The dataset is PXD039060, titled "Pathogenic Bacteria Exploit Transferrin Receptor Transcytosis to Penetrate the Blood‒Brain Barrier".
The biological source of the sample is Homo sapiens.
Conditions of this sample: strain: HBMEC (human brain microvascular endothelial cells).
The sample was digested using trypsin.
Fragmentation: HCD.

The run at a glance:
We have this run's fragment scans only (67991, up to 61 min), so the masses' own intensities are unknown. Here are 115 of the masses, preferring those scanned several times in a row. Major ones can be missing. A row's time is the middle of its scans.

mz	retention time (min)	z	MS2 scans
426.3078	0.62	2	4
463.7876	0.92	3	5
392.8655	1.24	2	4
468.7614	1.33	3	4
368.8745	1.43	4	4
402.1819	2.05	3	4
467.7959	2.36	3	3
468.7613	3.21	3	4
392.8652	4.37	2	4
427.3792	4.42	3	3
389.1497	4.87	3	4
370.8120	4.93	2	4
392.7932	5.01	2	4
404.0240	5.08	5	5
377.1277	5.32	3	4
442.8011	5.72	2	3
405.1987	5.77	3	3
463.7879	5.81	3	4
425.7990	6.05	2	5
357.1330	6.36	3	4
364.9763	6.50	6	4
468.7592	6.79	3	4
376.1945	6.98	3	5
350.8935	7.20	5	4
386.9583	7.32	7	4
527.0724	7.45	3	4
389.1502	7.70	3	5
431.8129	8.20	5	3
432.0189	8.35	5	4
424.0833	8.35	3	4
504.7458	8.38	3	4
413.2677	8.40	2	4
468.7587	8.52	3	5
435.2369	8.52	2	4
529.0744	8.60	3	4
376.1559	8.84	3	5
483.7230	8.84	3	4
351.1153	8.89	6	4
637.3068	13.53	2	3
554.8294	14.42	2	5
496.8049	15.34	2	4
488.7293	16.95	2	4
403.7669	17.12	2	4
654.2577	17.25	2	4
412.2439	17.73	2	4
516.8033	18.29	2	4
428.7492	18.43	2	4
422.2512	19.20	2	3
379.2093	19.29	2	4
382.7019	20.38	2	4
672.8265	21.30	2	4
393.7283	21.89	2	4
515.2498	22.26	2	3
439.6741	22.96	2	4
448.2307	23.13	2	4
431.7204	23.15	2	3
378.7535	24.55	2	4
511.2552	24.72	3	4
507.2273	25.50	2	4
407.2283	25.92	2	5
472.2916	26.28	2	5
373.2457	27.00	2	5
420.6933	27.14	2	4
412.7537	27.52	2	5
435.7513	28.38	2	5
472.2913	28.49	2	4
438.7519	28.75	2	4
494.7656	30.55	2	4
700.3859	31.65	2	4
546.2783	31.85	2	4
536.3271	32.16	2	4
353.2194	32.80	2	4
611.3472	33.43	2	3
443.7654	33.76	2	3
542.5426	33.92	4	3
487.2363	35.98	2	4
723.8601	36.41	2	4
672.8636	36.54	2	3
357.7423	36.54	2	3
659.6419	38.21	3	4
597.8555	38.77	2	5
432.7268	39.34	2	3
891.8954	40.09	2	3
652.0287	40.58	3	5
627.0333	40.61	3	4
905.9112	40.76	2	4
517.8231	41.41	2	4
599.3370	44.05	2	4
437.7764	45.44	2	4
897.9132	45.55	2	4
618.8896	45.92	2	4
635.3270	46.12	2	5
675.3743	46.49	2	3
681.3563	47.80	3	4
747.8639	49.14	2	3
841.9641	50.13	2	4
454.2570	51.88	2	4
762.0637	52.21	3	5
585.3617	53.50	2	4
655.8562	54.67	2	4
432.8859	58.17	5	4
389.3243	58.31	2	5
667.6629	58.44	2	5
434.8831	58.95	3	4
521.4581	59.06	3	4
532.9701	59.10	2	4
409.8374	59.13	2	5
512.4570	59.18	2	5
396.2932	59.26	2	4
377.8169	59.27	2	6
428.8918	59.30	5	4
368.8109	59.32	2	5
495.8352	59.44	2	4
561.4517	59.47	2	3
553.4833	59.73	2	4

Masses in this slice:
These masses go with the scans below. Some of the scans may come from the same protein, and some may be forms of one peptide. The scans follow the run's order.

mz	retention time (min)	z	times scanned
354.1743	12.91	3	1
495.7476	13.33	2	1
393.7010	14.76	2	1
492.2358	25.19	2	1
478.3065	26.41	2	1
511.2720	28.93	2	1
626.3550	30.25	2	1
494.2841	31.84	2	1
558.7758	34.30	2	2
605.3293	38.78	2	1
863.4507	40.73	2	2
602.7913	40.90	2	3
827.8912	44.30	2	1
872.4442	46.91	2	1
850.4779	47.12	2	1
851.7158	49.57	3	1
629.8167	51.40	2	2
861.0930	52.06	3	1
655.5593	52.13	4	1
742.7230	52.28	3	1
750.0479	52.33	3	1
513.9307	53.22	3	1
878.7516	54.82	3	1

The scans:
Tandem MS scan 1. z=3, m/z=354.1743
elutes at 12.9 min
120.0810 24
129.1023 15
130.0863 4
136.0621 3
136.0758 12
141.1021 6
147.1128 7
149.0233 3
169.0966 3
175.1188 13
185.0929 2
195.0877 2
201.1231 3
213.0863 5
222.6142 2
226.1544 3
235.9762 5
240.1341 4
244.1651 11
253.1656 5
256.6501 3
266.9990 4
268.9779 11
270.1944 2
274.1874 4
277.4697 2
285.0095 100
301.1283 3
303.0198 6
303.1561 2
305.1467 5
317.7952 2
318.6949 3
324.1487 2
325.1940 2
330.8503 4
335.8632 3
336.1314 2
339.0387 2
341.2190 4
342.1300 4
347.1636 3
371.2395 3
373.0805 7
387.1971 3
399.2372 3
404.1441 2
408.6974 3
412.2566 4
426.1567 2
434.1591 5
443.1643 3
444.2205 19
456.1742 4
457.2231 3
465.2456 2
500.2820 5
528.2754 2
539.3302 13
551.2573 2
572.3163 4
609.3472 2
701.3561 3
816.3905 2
Explained peaks:
| m/z | ion |
|---|---|
| 175.1188 | y1 |
| 347.1636 | y3 |
| 444.2205 | y4 |
| 222.6142 | y4^2 |
| 572.3163 | y5 |
| 701.3561 | y6 |
| 816.3905 | y7 |
| 408.6974 | y7^2 |
| 457.2231 | y8^2 |
| 120.0810 | immonium F |
Sequence: FPDEKPGDR (prob. 99%)
Protein: Intracellular hyaluronan-binding protein 4 (HABP4, Q5JVS0)

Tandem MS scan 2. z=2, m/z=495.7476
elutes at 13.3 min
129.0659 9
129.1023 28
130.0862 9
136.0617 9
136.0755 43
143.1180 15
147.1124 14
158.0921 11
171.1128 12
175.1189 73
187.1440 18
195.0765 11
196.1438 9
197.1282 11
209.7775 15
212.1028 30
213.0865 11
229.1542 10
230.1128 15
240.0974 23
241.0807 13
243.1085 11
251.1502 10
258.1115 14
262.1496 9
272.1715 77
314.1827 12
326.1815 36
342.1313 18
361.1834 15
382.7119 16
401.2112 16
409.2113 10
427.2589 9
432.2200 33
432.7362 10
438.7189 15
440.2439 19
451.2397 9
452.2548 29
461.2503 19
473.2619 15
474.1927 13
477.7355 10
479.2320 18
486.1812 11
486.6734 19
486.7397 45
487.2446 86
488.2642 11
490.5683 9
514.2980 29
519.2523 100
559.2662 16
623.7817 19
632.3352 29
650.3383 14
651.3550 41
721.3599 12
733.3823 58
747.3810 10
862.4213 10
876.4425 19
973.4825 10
Explained peaks:
| m/z | ion |
|---|---|
| 175.1189 | y1 |
| 361.1834 | y3 |
| 432.2200 | y4 |
| 519.2523 | y5 |
| 632.3352 | y6 |
| 733.3823 | y7 |
| 862.4213 | y8 |
| 258.1115 | b2 |
| 559.2662 | b5 |
| 158.0921 | y1-NH3 |
| 240.0974 | b2-H2O |
| 241.0807 | b2-NH3 |
| 342.1313 | b3-NH3 |
| 230.1128 | a2 |
| 486.7397 | precursor-H2O^2 |
Sequence: QETLSAADR (prob. 99%)
Protein: DNA-dependent protein kinase catalytic subunit (PRKDC, P78527)

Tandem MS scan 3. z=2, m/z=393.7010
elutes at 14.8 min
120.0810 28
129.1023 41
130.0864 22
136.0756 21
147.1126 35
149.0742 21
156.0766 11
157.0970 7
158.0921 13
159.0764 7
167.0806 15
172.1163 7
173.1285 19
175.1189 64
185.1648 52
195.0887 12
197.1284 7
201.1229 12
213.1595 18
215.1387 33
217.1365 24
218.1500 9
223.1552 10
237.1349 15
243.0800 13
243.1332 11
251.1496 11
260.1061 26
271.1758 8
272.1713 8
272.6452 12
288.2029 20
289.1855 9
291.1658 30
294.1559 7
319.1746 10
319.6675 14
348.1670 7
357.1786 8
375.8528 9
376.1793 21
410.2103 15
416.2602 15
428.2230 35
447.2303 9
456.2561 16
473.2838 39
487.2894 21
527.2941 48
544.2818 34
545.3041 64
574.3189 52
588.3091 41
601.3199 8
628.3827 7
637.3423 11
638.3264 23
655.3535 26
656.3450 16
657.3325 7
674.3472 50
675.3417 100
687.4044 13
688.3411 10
Explained peaks:
| m/z | ion |
|---|---|
| 147.1126 | y1 |
| 291.1658 | y3 |
| 428.2230 | y4 |
| 527.2941 | y5 |
| 655.3535 | y6 |
| 260.1061 | b2 |
| 129.1023 | y1-H2O |
| 130.0864 | y1-NH3 |
| 410.2103 | y4-H2O |
| 637.3423 | y6-H2O |
| 638.3264 | y6-NH3 |
| 319.1746 | y6-H2O^2 |
| 319.6675 | y6-NH3^2 |
| 243.0800 | b2-NH3 |
| 294.1559 | internal-VHG |
Sequence: MQVHGSK (prob. 99%)
Protein: Mitochondrial adenyl nucleotide antiporter SLC25A24 (SLC25A24, Q6NUK1)

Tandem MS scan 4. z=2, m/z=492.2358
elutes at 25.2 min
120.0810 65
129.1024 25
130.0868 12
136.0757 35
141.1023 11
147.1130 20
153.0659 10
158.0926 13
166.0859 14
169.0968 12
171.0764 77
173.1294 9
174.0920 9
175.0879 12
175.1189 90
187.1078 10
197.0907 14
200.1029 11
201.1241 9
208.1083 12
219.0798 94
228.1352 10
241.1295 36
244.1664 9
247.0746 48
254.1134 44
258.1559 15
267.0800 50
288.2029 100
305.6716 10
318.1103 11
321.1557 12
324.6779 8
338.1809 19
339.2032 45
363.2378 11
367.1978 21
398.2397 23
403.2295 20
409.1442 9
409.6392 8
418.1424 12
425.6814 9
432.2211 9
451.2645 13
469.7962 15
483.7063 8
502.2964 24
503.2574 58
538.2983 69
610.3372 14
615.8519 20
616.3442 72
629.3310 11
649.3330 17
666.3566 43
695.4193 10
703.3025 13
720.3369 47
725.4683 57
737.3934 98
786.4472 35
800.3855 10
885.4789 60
Explained peaks:
| m/z | ion |
|---|---|
| 175.1189 | y1 |
| 338.1809 | y2 |
| 451.2645 | y3 |
| 538.2983 | y4 |
| 666.3566 | y5 |
| 737.3934 | y6 |
| 247.0746 | b2 |
| 318.1103 | b3 |
| 158.0926 | y1-NH3 |
| 321.1557 | y2-NH3 |
| 649.3330 | y5-NH3 |
| 324.6779 | y5-H2O^2 |
| 219.0798 | a2 |
| 136.0757 | immonium Y |
Sequence: DMAQSIYR (prob. 99%)
Protein: SNW domain-containing protein 1 (SNW1, Q13573)

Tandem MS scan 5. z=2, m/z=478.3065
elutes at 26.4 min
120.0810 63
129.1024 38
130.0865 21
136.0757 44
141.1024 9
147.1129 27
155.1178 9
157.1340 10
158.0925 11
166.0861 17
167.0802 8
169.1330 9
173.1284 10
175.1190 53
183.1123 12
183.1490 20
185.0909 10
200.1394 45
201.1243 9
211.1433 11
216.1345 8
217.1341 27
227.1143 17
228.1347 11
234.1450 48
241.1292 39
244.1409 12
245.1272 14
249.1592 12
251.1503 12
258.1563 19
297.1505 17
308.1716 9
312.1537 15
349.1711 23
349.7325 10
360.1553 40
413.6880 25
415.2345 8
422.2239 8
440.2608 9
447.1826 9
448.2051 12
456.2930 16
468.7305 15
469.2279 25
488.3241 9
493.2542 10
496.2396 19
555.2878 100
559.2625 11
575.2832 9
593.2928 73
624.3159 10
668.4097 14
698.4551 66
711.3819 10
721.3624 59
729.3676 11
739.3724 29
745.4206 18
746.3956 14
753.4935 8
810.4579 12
Explained peaks:
| m/z | ion |
|---|---|
| 175.1190 | y1 |
| 488.3241 | y4 |
| 698.4551 | y6 |
| 349.7325 | y6^2 |
| 258.1563 | b2 |
| 668.4097 | b6 |
| 158.0925 | y1-NH3 |
| 241.1292 | b2-NH3 |
Sequence: TRPLLSIR (prob. 99%)
Protein: Polycomb group RING finger protein 2 (PCGF2, P35227)

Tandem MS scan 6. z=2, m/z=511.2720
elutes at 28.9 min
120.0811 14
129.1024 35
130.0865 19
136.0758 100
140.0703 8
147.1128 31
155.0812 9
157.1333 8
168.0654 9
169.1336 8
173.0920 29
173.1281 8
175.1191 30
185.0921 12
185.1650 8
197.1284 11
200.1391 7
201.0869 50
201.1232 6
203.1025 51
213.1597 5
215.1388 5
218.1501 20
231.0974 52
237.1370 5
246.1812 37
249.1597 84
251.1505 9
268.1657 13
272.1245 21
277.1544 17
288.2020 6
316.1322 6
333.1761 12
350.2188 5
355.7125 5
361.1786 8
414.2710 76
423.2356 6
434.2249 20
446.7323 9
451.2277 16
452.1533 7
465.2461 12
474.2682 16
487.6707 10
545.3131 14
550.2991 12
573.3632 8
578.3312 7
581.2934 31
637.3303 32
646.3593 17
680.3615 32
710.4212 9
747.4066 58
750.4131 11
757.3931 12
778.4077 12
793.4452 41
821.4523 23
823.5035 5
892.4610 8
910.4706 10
Explained peaks:
| m/z | ion |
|---|---|
| 175.1191 | y1 |
| 474.2682 | y4 |
| 637.3303 | y5 |
| 750.4131 | y6 |
| 821.4523 | y7 |
| 201.0869 | b2 |
| 272.1245 | b3 |
| 173.0920 | a2 |
| 136.0758 | immonium Y |
Sequence: AEALYIADR (prob. 99%)
Protein: SNW domain-containing protein 1 (SNW1, Q13573)

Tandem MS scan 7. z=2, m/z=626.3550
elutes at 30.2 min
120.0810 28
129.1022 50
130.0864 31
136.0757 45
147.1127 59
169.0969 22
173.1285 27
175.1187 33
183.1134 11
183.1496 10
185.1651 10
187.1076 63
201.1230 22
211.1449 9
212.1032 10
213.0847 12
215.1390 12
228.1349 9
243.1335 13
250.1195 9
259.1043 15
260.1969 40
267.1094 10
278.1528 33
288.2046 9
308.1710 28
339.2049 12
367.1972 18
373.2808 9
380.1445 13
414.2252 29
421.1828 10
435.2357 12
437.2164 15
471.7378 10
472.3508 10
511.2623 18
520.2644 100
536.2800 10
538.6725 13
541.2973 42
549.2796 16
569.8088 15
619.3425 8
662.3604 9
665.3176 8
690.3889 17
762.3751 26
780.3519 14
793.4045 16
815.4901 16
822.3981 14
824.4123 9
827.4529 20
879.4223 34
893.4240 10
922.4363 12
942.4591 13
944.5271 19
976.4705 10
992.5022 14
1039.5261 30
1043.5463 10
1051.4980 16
Explained peaks:
| m/z | ion |
|---|---|
| 147.1127 | y1 |
| 260.1969 | y2 |
| 373.2808 | y3 |
| 472.3508 | y4 |
| 815.4901 | y7 |
| 944.5271 | y8 |
| 541.2973 | y9^2 |
| 569.8088 | y10^2 |
| 308.1710 | b3 |
| 437.2164 | b4 |
| 536.2800 | b5 |
| 665.3176 | b6 |
| 780.3519 | b7 |
| 879.4223 | b8 |
| 992.5022 | b9 |
| 129.1022 | y1-H2O |
| 130.0864 | y1-NH3 |
Sequence: LGHEVEDVIIK (prob. 99%)
Protein: Regulator of nonsense transcripts 1 (UPF1, Q92900)

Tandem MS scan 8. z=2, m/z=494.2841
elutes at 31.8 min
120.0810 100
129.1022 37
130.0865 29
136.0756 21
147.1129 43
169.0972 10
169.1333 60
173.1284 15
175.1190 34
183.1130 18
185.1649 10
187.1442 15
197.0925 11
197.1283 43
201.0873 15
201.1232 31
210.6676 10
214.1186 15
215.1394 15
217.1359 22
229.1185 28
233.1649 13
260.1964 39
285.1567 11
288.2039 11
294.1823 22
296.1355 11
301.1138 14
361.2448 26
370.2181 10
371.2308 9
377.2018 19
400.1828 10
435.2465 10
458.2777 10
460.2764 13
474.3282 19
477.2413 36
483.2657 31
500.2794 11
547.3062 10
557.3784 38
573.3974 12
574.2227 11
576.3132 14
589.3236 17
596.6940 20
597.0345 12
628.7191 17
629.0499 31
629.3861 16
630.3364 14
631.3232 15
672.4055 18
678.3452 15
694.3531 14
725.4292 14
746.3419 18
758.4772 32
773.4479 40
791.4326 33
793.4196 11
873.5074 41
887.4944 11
Explained peaks:
| m/z | ion |
|---|---|
| 147.1129 | y1 |
| 377.2018 | y3 |
| 547.3062 | y5 |
| 678.3452 | y6 |
| 791.4326 | y7 |
| 197.1283 | b2 |
| 129.1022 | y1-H2O |
| 130.0865 | y1-NH3 |
| 169.1333 | a2 |
Sequence: PVLMAVTEK (prob. 90%)
Protein: Beta-2-syntrophin (SNTB2, Q13425)
Another precursor seems to contribute: VNTDGLVLR [z=2] - y1 175.1190, b2 214.1186, y2 288.2039, y5 557.3784, y6 672.4055, y7 773.4479, y8 887.4944

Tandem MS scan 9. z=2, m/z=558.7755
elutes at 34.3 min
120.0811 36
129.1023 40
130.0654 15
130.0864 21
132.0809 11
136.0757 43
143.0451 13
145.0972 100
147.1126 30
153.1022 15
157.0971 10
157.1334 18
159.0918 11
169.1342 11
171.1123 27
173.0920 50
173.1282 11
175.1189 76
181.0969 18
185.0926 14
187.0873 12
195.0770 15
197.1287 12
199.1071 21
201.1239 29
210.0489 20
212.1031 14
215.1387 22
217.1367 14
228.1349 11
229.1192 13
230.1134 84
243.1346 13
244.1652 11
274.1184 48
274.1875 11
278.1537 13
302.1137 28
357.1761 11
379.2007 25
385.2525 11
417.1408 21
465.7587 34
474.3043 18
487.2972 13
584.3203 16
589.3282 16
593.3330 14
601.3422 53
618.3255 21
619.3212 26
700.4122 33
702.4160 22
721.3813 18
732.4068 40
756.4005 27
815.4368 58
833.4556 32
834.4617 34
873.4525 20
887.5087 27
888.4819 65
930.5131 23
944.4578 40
Explained peaks:
| m/z | ion |
|---|---|
| 147.1126 | y1 |
| 278.1537 | y2 |
| 379.2007 | y3 |
| 593.3330 | y5 |
| 756.4005 | y6 |
| 944.4578 | y8 |
| 173.0920 | b2 |
| 230.1134 | b3 |
| 129.1023 | y1-H2O |
| 130.0864 | y1-NH3 |
| 212.1031 | b3-H2O |
| 145.0972 | a2 |
| 136.0757 | immonium Y |
Sequence: TAGMYTLTMK (prob. 99%)
Protein: Filamin-B (FLNB, O75369)

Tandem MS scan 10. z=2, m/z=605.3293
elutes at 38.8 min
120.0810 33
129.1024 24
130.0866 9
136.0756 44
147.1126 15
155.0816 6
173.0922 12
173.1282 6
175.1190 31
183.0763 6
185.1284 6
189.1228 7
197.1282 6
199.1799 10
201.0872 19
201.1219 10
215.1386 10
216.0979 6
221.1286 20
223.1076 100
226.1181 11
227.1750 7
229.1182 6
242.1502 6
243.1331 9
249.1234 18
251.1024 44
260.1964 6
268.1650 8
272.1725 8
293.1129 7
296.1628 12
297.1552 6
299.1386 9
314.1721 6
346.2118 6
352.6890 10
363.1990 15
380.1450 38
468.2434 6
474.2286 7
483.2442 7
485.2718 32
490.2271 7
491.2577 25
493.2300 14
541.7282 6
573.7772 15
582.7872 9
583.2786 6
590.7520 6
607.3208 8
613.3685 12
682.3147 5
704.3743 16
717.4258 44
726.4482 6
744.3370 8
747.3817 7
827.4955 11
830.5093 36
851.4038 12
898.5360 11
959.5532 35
Explained peaks:
| m/z | ion |
|---|---|
| 175.1190 | y1 |
| 363.1990 | y3 |
| 491.2577 | y4 |
| 717.4258 | y6 |
| 830.5093 | y7 |
| 959.5532 | y8 |
| 251.1024 | b2 |
| 380.1450 | b3 |
| 493.2300 | b4 |
| 474.2286 | y4-NH3 |
| 223.1076 | a2 |
| 199.1799 | internal-LI-CO |
| 215.1386 | internal-EL-CO |
| 216.0979 | internal-QS |
| 227.1750 | internal-LI |
| 242.1502 | internal-LQ |
| 243.1331 | internal-EL |
| 293.1129 | internal-YE |
| 136.0756 | immonium Y |
Sequence: SYELILQSTR (prob. 99%)
Protein: DNA-dependent protein kinase catalytic subunit (PRKDC, P78527)

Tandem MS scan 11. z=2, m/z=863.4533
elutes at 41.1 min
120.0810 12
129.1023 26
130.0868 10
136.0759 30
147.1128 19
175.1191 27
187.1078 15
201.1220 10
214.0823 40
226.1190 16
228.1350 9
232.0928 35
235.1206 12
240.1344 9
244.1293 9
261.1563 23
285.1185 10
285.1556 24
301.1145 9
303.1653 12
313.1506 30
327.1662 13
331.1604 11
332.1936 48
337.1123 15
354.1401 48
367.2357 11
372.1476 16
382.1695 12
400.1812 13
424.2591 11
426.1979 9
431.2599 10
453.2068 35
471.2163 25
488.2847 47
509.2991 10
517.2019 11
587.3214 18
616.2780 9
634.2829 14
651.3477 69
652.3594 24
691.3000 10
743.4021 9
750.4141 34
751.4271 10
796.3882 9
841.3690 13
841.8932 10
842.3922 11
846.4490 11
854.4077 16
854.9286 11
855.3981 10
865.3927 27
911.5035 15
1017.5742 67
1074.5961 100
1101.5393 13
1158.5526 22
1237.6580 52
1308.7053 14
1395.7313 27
Explained peaks:
| m/z | ion |
|---|---|
| 147.1128 | y1 |
| 261.1563 | y2 |
| 332.1936 | y3 |
| 431.2599 | y4 |
| 488.2847 | y5 |
| 651.3477 | y6 |
| 750.4141 | y7 |
| 1017.5742 | y10 |
| 1074.5961 | y11 |
| 1237.6580 | y12 |
| 1308.7053 | y13 |
| 1395.7313 | y14 |
| 232.0928 | b3 |
| 331.1604 | b4 |
| 129.1023 | y1-H2O |
| 130.0868 | y1-NH3 |
| 244.1293 | y2-NH3 |
| 214.0823 | b3-H2O |
| 313.1506 | b4-H2O |
| 400.1812 | b5-H2O |
| 471.2163 | b6-H2O |
| 634.2829 | b7-H2O |
| 691.3000 | b8-H2O |
| 303.1653 | a4 |
| 854.9286 | precursor-NH3^2 |
| 187.1078 | internal-SV |
| 228.1350 | internal-GVA |
| 285.1556 | internal-VAN |
| 367.2357 | internal-PGLV |
| 587.3214 | internal-PGLVYG |
| 136.0759 | immonium Y |
Sequence: SGSVSAYGPGLVYGVANK (prob. 90%)
Protein: Filamin-B (FLNB, O75369)

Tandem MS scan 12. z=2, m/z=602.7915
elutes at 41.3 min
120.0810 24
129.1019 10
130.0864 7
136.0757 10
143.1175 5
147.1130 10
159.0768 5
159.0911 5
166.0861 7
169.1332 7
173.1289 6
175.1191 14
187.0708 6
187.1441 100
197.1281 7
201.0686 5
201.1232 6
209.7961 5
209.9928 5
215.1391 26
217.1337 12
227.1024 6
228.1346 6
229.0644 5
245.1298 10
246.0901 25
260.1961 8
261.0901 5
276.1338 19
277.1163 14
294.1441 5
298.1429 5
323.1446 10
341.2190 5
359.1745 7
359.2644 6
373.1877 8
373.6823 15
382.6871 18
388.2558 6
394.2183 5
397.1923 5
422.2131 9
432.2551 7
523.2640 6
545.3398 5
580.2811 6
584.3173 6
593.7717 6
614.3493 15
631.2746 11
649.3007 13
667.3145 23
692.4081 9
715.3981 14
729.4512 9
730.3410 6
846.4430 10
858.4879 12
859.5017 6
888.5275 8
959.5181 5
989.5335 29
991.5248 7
Explained peaks:
| m/z | ion |
|---|---|
| 166.0861 | y1 |
| 294.1441 | y2 |
| 323.1446 | b3 |
| 422.2131 | b4 |
| 523.2640 | b5 |
| 580.2811 | b6 |
| 667.3145 | b7 |
| 382.6871 | b8^2 |
| 276.1338 | y2-H2O |
| 277.1163 | y2-NH3 |
| 649.3007 | b7-H2O |
| 373.6823 | b8-H2O^2 |
| 394.2183 | a4 |
| 373.1877 | internal-PFQ |
| 120.0810 | immonium F |
Sequence: GQHVTGSPFQF (prob. 99%)
Protein: Filamin-B (FLNB, O75369)

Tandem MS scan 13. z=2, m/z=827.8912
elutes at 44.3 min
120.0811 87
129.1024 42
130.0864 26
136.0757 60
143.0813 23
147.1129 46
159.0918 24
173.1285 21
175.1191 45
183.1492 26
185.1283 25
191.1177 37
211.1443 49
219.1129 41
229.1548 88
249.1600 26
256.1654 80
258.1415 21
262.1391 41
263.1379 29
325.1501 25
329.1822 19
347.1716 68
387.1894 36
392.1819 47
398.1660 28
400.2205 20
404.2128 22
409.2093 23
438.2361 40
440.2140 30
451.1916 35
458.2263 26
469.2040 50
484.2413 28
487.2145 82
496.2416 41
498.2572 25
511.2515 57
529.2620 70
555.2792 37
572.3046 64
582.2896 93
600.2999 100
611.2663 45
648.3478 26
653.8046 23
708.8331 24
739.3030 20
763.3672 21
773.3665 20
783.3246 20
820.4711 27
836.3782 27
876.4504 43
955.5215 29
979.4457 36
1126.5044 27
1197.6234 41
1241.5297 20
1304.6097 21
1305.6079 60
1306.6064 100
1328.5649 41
Explained peaks:
| m/z | ion |
|---|---|
| 147.1129 | y1 |
| 404.2128 | y3 |
| 648.3478 | y5 |
| 979.4457 | y8 |
| 1126.5044 | y9 |
| 1241.5297 | y10 |
| 1328.5649 | y11 |
| 143.0813 | b2 |
| 256.1654 | b3 |
| 529.2620 | b6 |
| 763.3672 | b8 |
| 129.1024 | y1-H2O |
| 130.0864 | y1-NH3 |
| 258.1415 | y2-H2O |
| 387.1894 | y3-NH3 |
| 511.2515 | b6-H2O |
| 120.0811 | immonium F |
Sequence: AALASDFSEDMLQEK (prob. 99%)
Protein: Nuclear pore complex protein Nup133 (NUP133, Q8WUM0)

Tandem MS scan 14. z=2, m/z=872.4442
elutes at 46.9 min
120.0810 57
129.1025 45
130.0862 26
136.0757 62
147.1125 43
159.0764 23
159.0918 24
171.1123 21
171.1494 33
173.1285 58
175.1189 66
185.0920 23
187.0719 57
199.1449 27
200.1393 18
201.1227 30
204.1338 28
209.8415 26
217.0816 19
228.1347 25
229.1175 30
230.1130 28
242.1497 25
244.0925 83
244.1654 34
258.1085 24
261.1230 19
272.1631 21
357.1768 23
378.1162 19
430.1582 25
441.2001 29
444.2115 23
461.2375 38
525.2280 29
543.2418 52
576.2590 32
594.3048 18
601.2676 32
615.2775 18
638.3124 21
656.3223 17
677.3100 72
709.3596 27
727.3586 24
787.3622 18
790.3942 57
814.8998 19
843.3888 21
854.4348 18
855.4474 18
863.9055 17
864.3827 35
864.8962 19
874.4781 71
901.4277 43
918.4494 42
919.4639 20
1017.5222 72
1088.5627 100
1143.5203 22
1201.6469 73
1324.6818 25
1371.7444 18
Explained peaks:
| m/z | ion |
|---|---|
| 147.1125 | y1 |
| 204.1338 | y2 |
| 461.2375 | y4 |
| 576.2590 | y5 |
| 677.3100 | y6 |
| 790.3942 | y7 |
| 918.4494 | y8 |
| 1017.5222 | y9 |
| 1088.5627 | y10 |
| 1201.6469 | y11 |
| 1371.7444 | y13 |
| 187.0719 | b2 |
| 244.0925 | b3 |
| 430.1582 | b5 |
| 543.2418 | b6 |
| 656.3223 | b7 |
| 727.3586 | b8 |
| 129.1025 | y1-H2O |
| 130.0862 | y1-NH3 |
| 444.2115 | y4-NH3 |
| 901.4277 | y8-NH3 |
| 525.2280 | b6-H2O |
| 638.3124 | b7-H2O |
| 709.3596 | b8-H2O |
| 159.0764 | a2 |
| 171.1123 | internal-GL |
| 200.1393 | internal-VQ-CO |
| 217.0816 | internal-TD |
| 228.1347 | internal-VQ |
| 230.1130 | internal-QE-CO |
| 242.1497 | internal-QI |
| 258.1085 | internal-QE |
| 357.1768 | internal-GEGL |
Sequence: DAGEGLLAVQITDQEGK (prob. 99%)
Protein: Filamin-B (FLNB, O75369)

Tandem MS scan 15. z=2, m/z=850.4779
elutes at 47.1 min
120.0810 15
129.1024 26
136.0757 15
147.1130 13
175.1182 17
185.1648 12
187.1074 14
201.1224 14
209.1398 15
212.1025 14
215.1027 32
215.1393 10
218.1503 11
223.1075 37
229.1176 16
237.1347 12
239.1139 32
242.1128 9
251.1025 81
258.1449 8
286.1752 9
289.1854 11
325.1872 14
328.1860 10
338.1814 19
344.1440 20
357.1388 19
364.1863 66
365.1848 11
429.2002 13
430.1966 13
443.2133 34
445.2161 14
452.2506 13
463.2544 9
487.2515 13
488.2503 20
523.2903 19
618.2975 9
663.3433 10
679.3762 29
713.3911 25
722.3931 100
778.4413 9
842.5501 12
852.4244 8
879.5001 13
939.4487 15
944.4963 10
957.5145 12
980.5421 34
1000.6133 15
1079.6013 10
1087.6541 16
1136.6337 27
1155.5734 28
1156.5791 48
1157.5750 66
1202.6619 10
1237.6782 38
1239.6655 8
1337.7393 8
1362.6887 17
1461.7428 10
Explained peaks:
| m/z | ion |
|---|---|
| 147.1130 | y1 |
| 218.1503 | y2 |
| 289.1854 | y3 |
| 452.2506 | y4 |
| 523.2903 | y5 |
| 679.3762 | y7 |
| 778.4413 | y8 |
| 879.5001 | y9 |
| 980.5421 | y10 |
| 1079.6013 | y11 |
| 1136.6337 | y12 |
| 1237.6782 | y13 |
| 251.1025 | b2 |
| 364.1863 | b3 |
| 463.2544 | b4 |
| 129.1024 | y1-H2O |
| 201.1224 | y2-NH3 |
| 223.1075 | a2 |
| 258.1449 | internal-VTG |
| 136.0757 | immonium Y |
Sequence: SYLVTGVTTVGVAYAAK (prob. 90%)
Protein: Cytochrome b-c1 complex subunit Rieske, mitochondrial (UQCRFS1, P47985) (or a close relative)

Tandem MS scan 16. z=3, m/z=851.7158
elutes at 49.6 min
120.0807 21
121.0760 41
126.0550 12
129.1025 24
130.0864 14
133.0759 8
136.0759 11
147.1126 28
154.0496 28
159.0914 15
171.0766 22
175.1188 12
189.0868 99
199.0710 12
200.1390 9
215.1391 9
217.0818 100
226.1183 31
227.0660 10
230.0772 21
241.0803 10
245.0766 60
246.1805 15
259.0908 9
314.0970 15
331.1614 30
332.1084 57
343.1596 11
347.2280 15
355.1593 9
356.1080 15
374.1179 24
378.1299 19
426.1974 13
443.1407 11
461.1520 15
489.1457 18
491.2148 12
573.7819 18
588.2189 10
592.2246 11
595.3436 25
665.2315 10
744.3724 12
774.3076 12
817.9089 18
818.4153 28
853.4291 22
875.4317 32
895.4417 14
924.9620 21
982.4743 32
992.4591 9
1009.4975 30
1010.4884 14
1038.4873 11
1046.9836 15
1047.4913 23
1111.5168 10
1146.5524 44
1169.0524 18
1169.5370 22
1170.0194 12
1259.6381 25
Explained peaks:
| m/z | ion |
|---|---|
| 147.1126 | y1 |
| 246.1805 | y2 |
| 347.2280 | y3 |
| 595.3436 | y5 |
| 895.4417 | y8 |
| 1009.4975 | y9 |
| 1146.5524 | y10 |
| 573.7819 | y10^2 |
| 1259.6381 | y11 |
| 744.3724 | y13^2 |
| 817.9089 | y14^2 |
| 875.4317 | y15^2 |
| 924.9620 | y16^2 |
| 982.4743 | y17^2 |
| 1046.9836 | y18^2 |
| 1111.5168 | y19^2 |
| 217.0818 | b2 |
| 332.1084 | b3 |
| 461.1520 | b4 |
| 129.1025 | y1-H2O |
| 130.0864 | y1-NH3 |
| 992.4591 | y9-NH3 |
| 1038.4873 | y18-NH3^2 |
| 199.0710 | b2-H2O |
| 314.0970 | b3-H2O |
| 443.1407 | b4-H2O |
| 189.0868 | a2 |
| 227.0660 | internal-ED-H2O |
| 230.0772 | internal-ND |
| 241.0803 | internal-EE-H2O |
| 245.0766 | internal-ED |
| 259.0908 | internal-EE |
| 356.1080 | internal-EDE-H2O |
| 374.1179 | internal-EDE |
| 378.1299 | internal-DFD |
| 489.1457 | internal-DEED |
| 491.2148 | internal-DFDI |
| 120.0807 | immonium F |
| 818.4153 | y14^2 iso1 |
| 1047.4913 | y18^2 iso1 |
Sequence: SEDEEDVDFDIIHNANDTFTVK (prob. 99%)
Protein: Filamin-B (FLNB, O75369)

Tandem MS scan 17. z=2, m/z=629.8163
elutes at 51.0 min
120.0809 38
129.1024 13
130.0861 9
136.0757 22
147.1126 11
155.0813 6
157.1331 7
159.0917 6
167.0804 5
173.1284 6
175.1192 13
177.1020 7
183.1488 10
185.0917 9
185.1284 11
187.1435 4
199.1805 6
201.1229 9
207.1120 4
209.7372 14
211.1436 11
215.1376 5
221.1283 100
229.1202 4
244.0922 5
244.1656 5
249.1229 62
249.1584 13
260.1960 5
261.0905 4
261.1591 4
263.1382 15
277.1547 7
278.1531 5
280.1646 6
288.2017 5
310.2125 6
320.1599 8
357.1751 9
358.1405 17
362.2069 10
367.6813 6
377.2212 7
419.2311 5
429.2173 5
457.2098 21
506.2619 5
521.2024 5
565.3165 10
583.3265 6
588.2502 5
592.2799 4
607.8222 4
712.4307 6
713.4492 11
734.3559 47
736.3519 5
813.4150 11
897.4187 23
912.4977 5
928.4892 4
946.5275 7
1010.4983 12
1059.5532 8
Explained peaks:
| m/z | ion |
|---|---|
| 147.1126 | y1 |
| 278.1531 | y2 |
| 377.2212 | y3 |
| 506.2619 | y4 |
| 734.3559 | y6 |
| 367.6813 | y6^2 |
| 897.4187 | y7 |
| 1010.4983 | y8 |
| 249.1229 | b2 |
| 362.2069 | b3 |
| 129.1024 | y1-H2O |
| 130.0861 | y1-NH3 |
| 221.1283 | a2 |
| 249.1584 | internal-IY-CO |
| 261.0905 | internal-ME |
| 261.1591 | internal-FI |
| 277.1547 | internal-IY |
| 358.1405 | internal-PME |
| 457.2098 | internal-PMEV |
| 521.2024 | internal-YPME |
| 588.2502 | internal-PMEVM |
| 120.0809 | immonium F |
| 136.0757 | immonium Y |
Sequence: TFIYPMEVMK (prob. 99%)
Protein: Mitochondrial adenyl nucleotide antiporter SLC25A24 (SLC25A24, Q6NUK1)

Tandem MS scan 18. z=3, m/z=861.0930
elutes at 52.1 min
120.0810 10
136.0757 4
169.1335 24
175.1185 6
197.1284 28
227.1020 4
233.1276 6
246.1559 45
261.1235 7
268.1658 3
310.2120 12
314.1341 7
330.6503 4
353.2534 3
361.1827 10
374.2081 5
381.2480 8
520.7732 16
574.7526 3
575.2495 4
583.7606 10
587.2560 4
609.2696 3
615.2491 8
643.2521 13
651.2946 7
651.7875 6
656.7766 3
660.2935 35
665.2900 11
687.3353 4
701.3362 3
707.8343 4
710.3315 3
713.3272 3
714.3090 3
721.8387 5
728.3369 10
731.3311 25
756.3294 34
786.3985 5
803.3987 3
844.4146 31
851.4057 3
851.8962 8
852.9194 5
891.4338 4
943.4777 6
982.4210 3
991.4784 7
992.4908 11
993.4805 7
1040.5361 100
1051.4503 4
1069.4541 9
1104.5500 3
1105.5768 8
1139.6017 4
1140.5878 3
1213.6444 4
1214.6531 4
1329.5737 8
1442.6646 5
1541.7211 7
Explained peaks:
| m/z | ion |
|---|---|
| 175.1185 | y1 |
| 246.1559 | y2 |
| 361.1827 | y3 |
| 660.2935 | y6 |
| 330.6503 | y6^2 |
| 731.3311 | y7 |
| 844.4146 | y8 |
| 943.4777 | y9 |
| 1040.5361 | y10 |
| 520.7732 | y10^2 |
| 1139.6017 | y11 |
| 643.2521 | b5 |
| 756.3294 | b6 |
| 982.4210 | b8 |
| 1069.4541 | b9 |
| 583.7606 | b10^2 |
| 1329.5737 | b11 |
| 665.2900 | b11^2 |
| 1442.6646 | b12 |
| 721.8387 | b12^2 |
| 1541.7211 | b13 |
| 713.3272 | y7-H2O |
| 714.3090 | y7-NH3 |
| 1051.4503 | b9-H2O |
| 574.7526 | b10-H2O^2 |
| 575.2495 | b10-NH3^2 |
| 656.7766 | b11-NH3^2 |
| 615.2491 | a5 |
| 728.3369 | a6 |
| 169.1335 | internal-VP-CO |
| 197.1284 | internal-VP |
| 227.1020 | internal-PE |
| 233.1276 | internal-PY-CO |
| 261.1235 | internal-PY |
| 310.2120 | internal-LVP |
| 314.1341 | internal-PES |
| 374.2081 | internal-PYL |
| 381.2480 | internal-PVIA |
| 687.3353 | internal-PESPYL |
| 120.0810 | immonium F |
| 136.0757 | immonium Y |
Sequence: FNDEHIPESPYLVPVIAPSDDAR (prob. 99%)
Protein: Filamin-B (FLNB, O75369)

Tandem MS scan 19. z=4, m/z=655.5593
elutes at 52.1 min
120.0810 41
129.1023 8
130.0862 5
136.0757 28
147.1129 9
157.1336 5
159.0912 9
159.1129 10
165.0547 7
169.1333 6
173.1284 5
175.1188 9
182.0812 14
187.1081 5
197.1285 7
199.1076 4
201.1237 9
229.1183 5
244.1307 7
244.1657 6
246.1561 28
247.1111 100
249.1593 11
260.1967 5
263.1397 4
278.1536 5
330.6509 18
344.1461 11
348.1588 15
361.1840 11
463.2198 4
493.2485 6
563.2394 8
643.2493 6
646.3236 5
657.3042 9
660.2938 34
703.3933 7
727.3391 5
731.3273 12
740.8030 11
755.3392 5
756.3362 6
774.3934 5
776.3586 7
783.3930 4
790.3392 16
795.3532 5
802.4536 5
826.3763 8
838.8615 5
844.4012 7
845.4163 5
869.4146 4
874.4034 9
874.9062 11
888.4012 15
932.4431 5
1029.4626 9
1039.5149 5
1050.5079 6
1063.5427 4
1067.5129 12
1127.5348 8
Relative to scan 18, this peptide measures about 37.95 Da heavier. Shared peaks include that scan's b6, y1, y2, y3, y6, y6^2, y7 and y8. Moved by the same mass, divided by the ion's charge: that scan's b12^2 to 740.8030.
Explained peaks:
| m/z | ion |
|---|---|
| 175.1188 | y1 |
| 246.1561 | y2 |
| 361.1840 | y3 |
| 563.2394 | y5 |
| 660.2938 | y6 |
| 330.6509 | y6^2 |
| 731.3273 | y7 |
| 844.4012 | y8 |
| 932.4431 | y17^2 |
| 643.2493 | b5 |
| 756.3362 | b6 |
| 740.8030 | b12^2 |
| 790.3392 | b13^2 |
| 838.8615 | b14^2 |
| 888.4012 | b15^2 |
| 874.9062 | y16-H2O^2 |
| 120.0810 | immonium F |
| 136.0757 | immonium Y |
Sequence: FNDEHIPESPYLVPVIAPSDDAR, carrying a calcium ion in place of two protons (+37.947 Da) at an undetermined site (prob. 90%)
Protein: Filamin-B (FLNB, O75369)

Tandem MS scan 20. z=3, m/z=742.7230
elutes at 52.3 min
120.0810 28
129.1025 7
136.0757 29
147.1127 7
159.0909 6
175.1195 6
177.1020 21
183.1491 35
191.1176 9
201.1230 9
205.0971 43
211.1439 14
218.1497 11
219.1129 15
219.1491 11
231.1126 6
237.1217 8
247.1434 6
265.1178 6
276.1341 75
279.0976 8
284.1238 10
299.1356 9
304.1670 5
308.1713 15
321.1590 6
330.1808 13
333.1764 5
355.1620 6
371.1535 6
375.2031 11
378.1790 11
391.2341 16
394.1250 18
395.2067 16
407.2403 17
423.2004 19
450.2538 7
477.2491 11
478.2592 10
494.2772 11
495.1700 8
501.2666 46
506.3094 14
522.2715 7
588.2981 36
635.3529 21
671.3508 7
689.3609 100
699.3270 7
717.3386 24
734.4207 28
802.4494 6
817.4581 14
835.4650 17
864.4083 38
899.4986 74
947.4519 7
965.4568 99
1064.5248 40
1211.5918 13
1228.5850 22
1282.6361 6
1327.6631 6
Explained peaks:
| m/z | ion |
|---|---|
| 147.1127 | y1 |
| 391.2341 | y3 |
| 689.3609 | y6 |
| 802.4494 | y7 |
| 899.4986 | y8 |
| 450.2538 | y8^2 |
| 308.1713 | b3 |
| 407.2403 | b4 |
| 506.3094 | b5 |
| 635.3529 | b6 |
| 734.4207 | b7 |
| 835.4650 | b8 |
| 1228.5850 | b11 |
| 1327.6631 | b12 |
| 129.1025 | y1-H2O |
| 671.3508 | y6-H2O |
| 1211.5918 | y11-NH3 |
| 817.4581 | b8-H2O |
| 299.1356 | internal-PNS |
| 394.1250 | internal-YDD |
| 495.1700 | internal-TYDD |
| 120.0810 | immonium F |
| 136.0757 | immonium Y |
Sequence: GLHVVEVTYDDVPIPNSPFK (prob. 99%)
Protein: Filamin-B (FLNB, O75369)

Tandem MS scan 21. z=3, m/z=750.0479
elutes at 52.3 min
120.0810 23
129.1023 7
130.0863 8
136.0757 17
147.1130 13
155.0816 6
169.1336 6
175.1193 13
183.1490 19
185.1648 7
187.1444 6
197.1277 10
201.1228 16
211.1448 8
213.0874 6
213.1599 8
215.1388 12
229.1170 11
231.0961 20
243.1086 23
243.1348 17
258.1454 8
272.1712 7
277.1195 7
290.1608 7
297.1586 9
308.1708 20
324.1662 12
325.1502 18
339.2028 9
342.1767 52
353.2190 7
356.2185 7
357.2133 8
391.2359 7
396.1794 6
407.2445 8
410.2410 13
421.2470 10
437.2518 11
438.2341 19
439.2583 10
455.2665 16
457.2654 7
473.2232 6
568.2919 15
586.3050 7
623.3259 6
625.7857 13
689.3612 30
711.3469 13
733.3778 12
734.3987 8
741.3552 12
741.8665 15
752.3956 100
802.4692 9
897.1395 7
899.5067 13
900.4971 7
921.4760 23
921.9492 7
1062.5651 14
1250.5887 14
Explained peaks:
| m/z | ion |
|---|---|
| 147.1130 | y1 |
| 391.2359 | y3 |
| 689.3612 | y6 |
| 899.5067 | y8 |
| 568.2919 | y10^2 |
| 308.1708 | b3 |
| 407.2445 | b4 |
| 1250.5887 | b11 |
| 625.7857 | b11^2 |
| 129.1023 | y1-H2O |
| 130.0863 | y1-NH3 |
| 290.1608 | b3-H2O |
| 120.0810 | immonium F |
| 136.0757 | immonium Y |
Sequence: GLHVVEVTYDDVPIPNSPFK + a sodium ion in place of a proton (+21.982 Da) (site open) (prob. 40%)
Protein: Filamin-B (FLNB, O75369), if the peptide is right

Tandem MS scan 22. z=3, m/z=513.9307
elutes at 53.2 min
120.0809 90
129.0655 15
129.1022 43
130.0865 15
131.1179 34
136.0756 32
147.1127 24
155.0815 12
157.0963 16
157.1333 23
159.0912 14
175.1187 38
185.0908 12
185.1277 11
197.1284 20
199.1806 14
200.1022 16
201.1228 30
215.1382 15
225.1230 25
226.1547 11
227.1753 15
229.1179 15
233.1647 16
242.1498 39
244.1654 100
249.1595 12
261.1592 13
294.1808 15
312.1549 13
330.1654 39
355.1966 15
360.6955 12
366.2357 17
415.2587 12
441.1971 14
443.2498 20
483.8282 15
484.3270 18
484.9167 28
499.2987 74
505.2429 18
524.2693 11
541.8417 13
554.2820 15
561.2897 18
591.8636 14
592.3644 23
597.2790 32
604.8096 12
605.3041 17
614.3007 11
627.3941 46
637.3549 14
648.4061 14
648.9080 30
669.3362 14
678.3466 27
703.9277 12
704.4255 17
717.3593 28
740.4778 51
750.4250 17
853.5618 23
Explained peaks:
| m/z | ion |
|---|---|
| 147.1127 | y1 |
| 554.2820 | y11^2 |
| 604.8096 | y12^2 |
| 678.3466 | y13^2 |
| 484.9167 | y14^3 |
| 185.0908 | b2 |
| 129.1022 | y1-H2O |
| 130.0865 | y1-NH3 |
| 669.3362 | y13-H2O^2 |
| 157.0963 | a2 |
| 120.0809 | immonium F |
Sequence: SPFTVGVAAPLDLSK with a calcium ion in place of two protons (+37.947 Da) (unlocalised) (prob. 20%) / QIRSSTTSM(+15.99)TSVPK as its M+1 isotope (prob. 20%)
Another sequence also explains some of the peaks.
Protein: Filamin-B (FLNB, O75369), if the peptide is right

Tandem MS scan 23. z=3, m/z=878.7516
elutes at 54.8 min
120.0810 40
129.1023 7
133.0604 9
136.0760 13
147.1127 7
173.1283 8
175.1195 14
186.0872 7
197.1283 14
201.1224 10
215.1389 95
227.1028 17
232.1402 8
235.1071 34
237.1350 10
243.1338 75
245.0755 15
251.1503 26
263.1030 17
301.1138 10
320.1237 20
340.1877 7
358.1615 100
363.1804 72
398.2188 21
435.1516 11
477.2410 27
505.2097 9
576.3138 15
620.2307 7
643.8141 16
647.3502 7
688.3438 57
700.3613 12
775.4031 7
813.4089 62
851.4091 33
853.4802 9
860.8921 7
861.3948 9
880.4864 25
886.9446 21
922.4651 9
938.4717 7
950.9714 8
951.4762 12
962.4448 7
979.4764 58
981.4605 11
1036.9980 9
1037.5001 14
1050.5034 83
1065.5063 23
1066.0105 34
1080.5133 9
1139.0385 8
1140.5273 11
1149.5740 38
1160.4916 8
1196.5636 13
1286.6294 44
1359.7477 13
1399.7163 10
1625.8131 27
Explained peaks:
| m/z | ion |
|---|---|
| 175.1195 | y1 |
| 232.1402 | y2 |
| 363.1804 | y3 |
| 688.3438 | y6 |
| 851.4091 | y7 |
| 979.4764 | y8 |
| 1050.5034 | y9 |
| 1149.5740 | y10 |
| 1286.6294 | y11 |
| 643.8141 | y11^2 |
| 1399.7163 | y12 |
| 700.3613 | y12^2 |
| 1625.8131 | y14 |
| 813.4089 | y14^2 |
| 886.9446 | y15^2 |
| 922.4651 | y16^2 |
| 950.9714 | y17^2 |
| 1036.9980 | y19^2 |
| 1065.5063 | y20^2 |
| 1139.0385 | y21^2 |
| 1196.5636 | y22^2 |
| 243.1338 | b2 |
| 358.1615 | b3 |
| 962.4448 | y8-NH3 |
| 215.1389 | a2 |
| 186.0872 | internal-GGA |
| 227.1028 | internal-PE |
| 235.1071 | internal-DF-CO |
| 237.1350 | internal-HV |
| 245.0755 | internal-ED |
| 251.1503 | internal-IH |
| 263.1030 | internal-DF |
| 301.1138 | internal-DGGA |
| 320.1237 | internal-DFG |
| 340.1877 | internal-PEI |
| 435.1516 | internal-DFGD |
| 576.3138 | internal-PEIHV |
| 647.3502 | internal-PEIHVA |
| 120.0810 | immonium F |
| 136.0760 | immonium Y |
| 951.4762 | y17^2 iso1 |
| 1037.5001 | y19^2 iso1 |
| 1066.0105 | y20^2 iso1 |
Sequence: LEDFGDGGAFPEIHVAQYPLDMGR (prob. 99%)
Protein: SNW domain-containing protein 1 (SNW1, Q13573)

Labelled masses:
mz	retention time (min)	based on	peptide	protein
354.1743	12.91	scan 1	FPDEKPGDR	HABP4
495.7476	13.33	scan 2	QETLSAADR	PRKDC
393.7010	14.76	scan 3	MQVHGSK	SLC25A24
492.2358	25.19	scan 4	DMAQSIYR	SNW1
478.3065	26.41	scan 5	TRPLLSIR	PCGF2
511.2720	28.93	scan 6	AEALYIADR	SNW1
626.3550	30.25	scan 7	LGHEVEDVIIK	UPF1
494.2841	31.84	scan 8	PVLMAVTEK	SNTB2
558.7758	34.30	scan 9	TAGMYTLTMK	FLNB
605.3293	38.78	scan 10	SYELILQSTR	PRKDC
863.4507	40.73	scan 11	SGSVSAYGPGLVYGVANK	FLNB
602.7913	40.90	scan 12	GQHVTGSPFQF	FLNB
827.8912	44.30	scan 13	AALASDFSEDMLQEK	NUP133
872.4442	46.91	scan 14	DAGEGLLAVQITDQEGK	FLNB
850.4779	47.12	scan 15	SYLVTGVTTVGVAYAAK	UQCRFS1 (or a close relative)
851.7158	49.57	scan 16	SEDEEDVDFDIIHNANDTFTVK	FLNB
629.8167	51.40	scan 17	TFIYPMEVMK	SLC25A24
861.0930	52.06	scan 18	FNDEHIPESPYLVPVIAPSDDAR	FLNB
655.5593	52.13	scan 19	FNDEHIPESPYLVPVIAPSDDAR and a calcium ion in place of two protons (+37.947 Da), position not fixed by the fragments	FLNB
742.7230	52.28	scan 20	GLHVVEVTYDDVPIPNSPFK	FLNB
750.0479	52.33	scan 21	GLHVVEVTYDDVPIPNSPFK with a sodium ion in place of a proton (+21.982 Da) (unlocalised) (only a guess)	FLNB, if the peptide is right
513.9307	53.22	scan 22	SPFTVGVAAPLDLSK with a calcium ion in place of two protons (+37.947 Da); the site is not settled (only a guess)	FLNB, if the peptide is right
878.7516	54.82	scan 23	LEDFGDGGAFPEIHVAQYPLDMGR	SNW1

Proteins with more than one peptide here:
- Scans 2 and 10: 2 peptides of DNA-dependent protein kinase catalytic subunit (PRKDC, P78527). These scans cover residues 16-24 and 650-659 of its 4128 residues.
- Scans 3 and 17: 2 peptides of Mitochondrial adenyl nucleotide antiporter SLC25A24 (SLC25A24, Q6NUK1). These scans cover residues 222-228 and 304-313 of its 477 residues.
- Scans 4, 6 and 23: 3 peptides of SNW domain-containing protein 1 (SNW1, Q13573). These scans cover residues 55-78, 288-296 and 442-449 of its 536 residues.
- Scans 9, 11, 12, 14, 16, 18, 19 and 20: 7 peptides of Filamin-B (FLNB, O75369). These scans cover residues 789-810, 1198-1207, 1300-1319, 1546-1562, 1821-1838, 2173-2183 and 2266-2288 of its 2602 residues. Scans 21 and 22 may belong here too.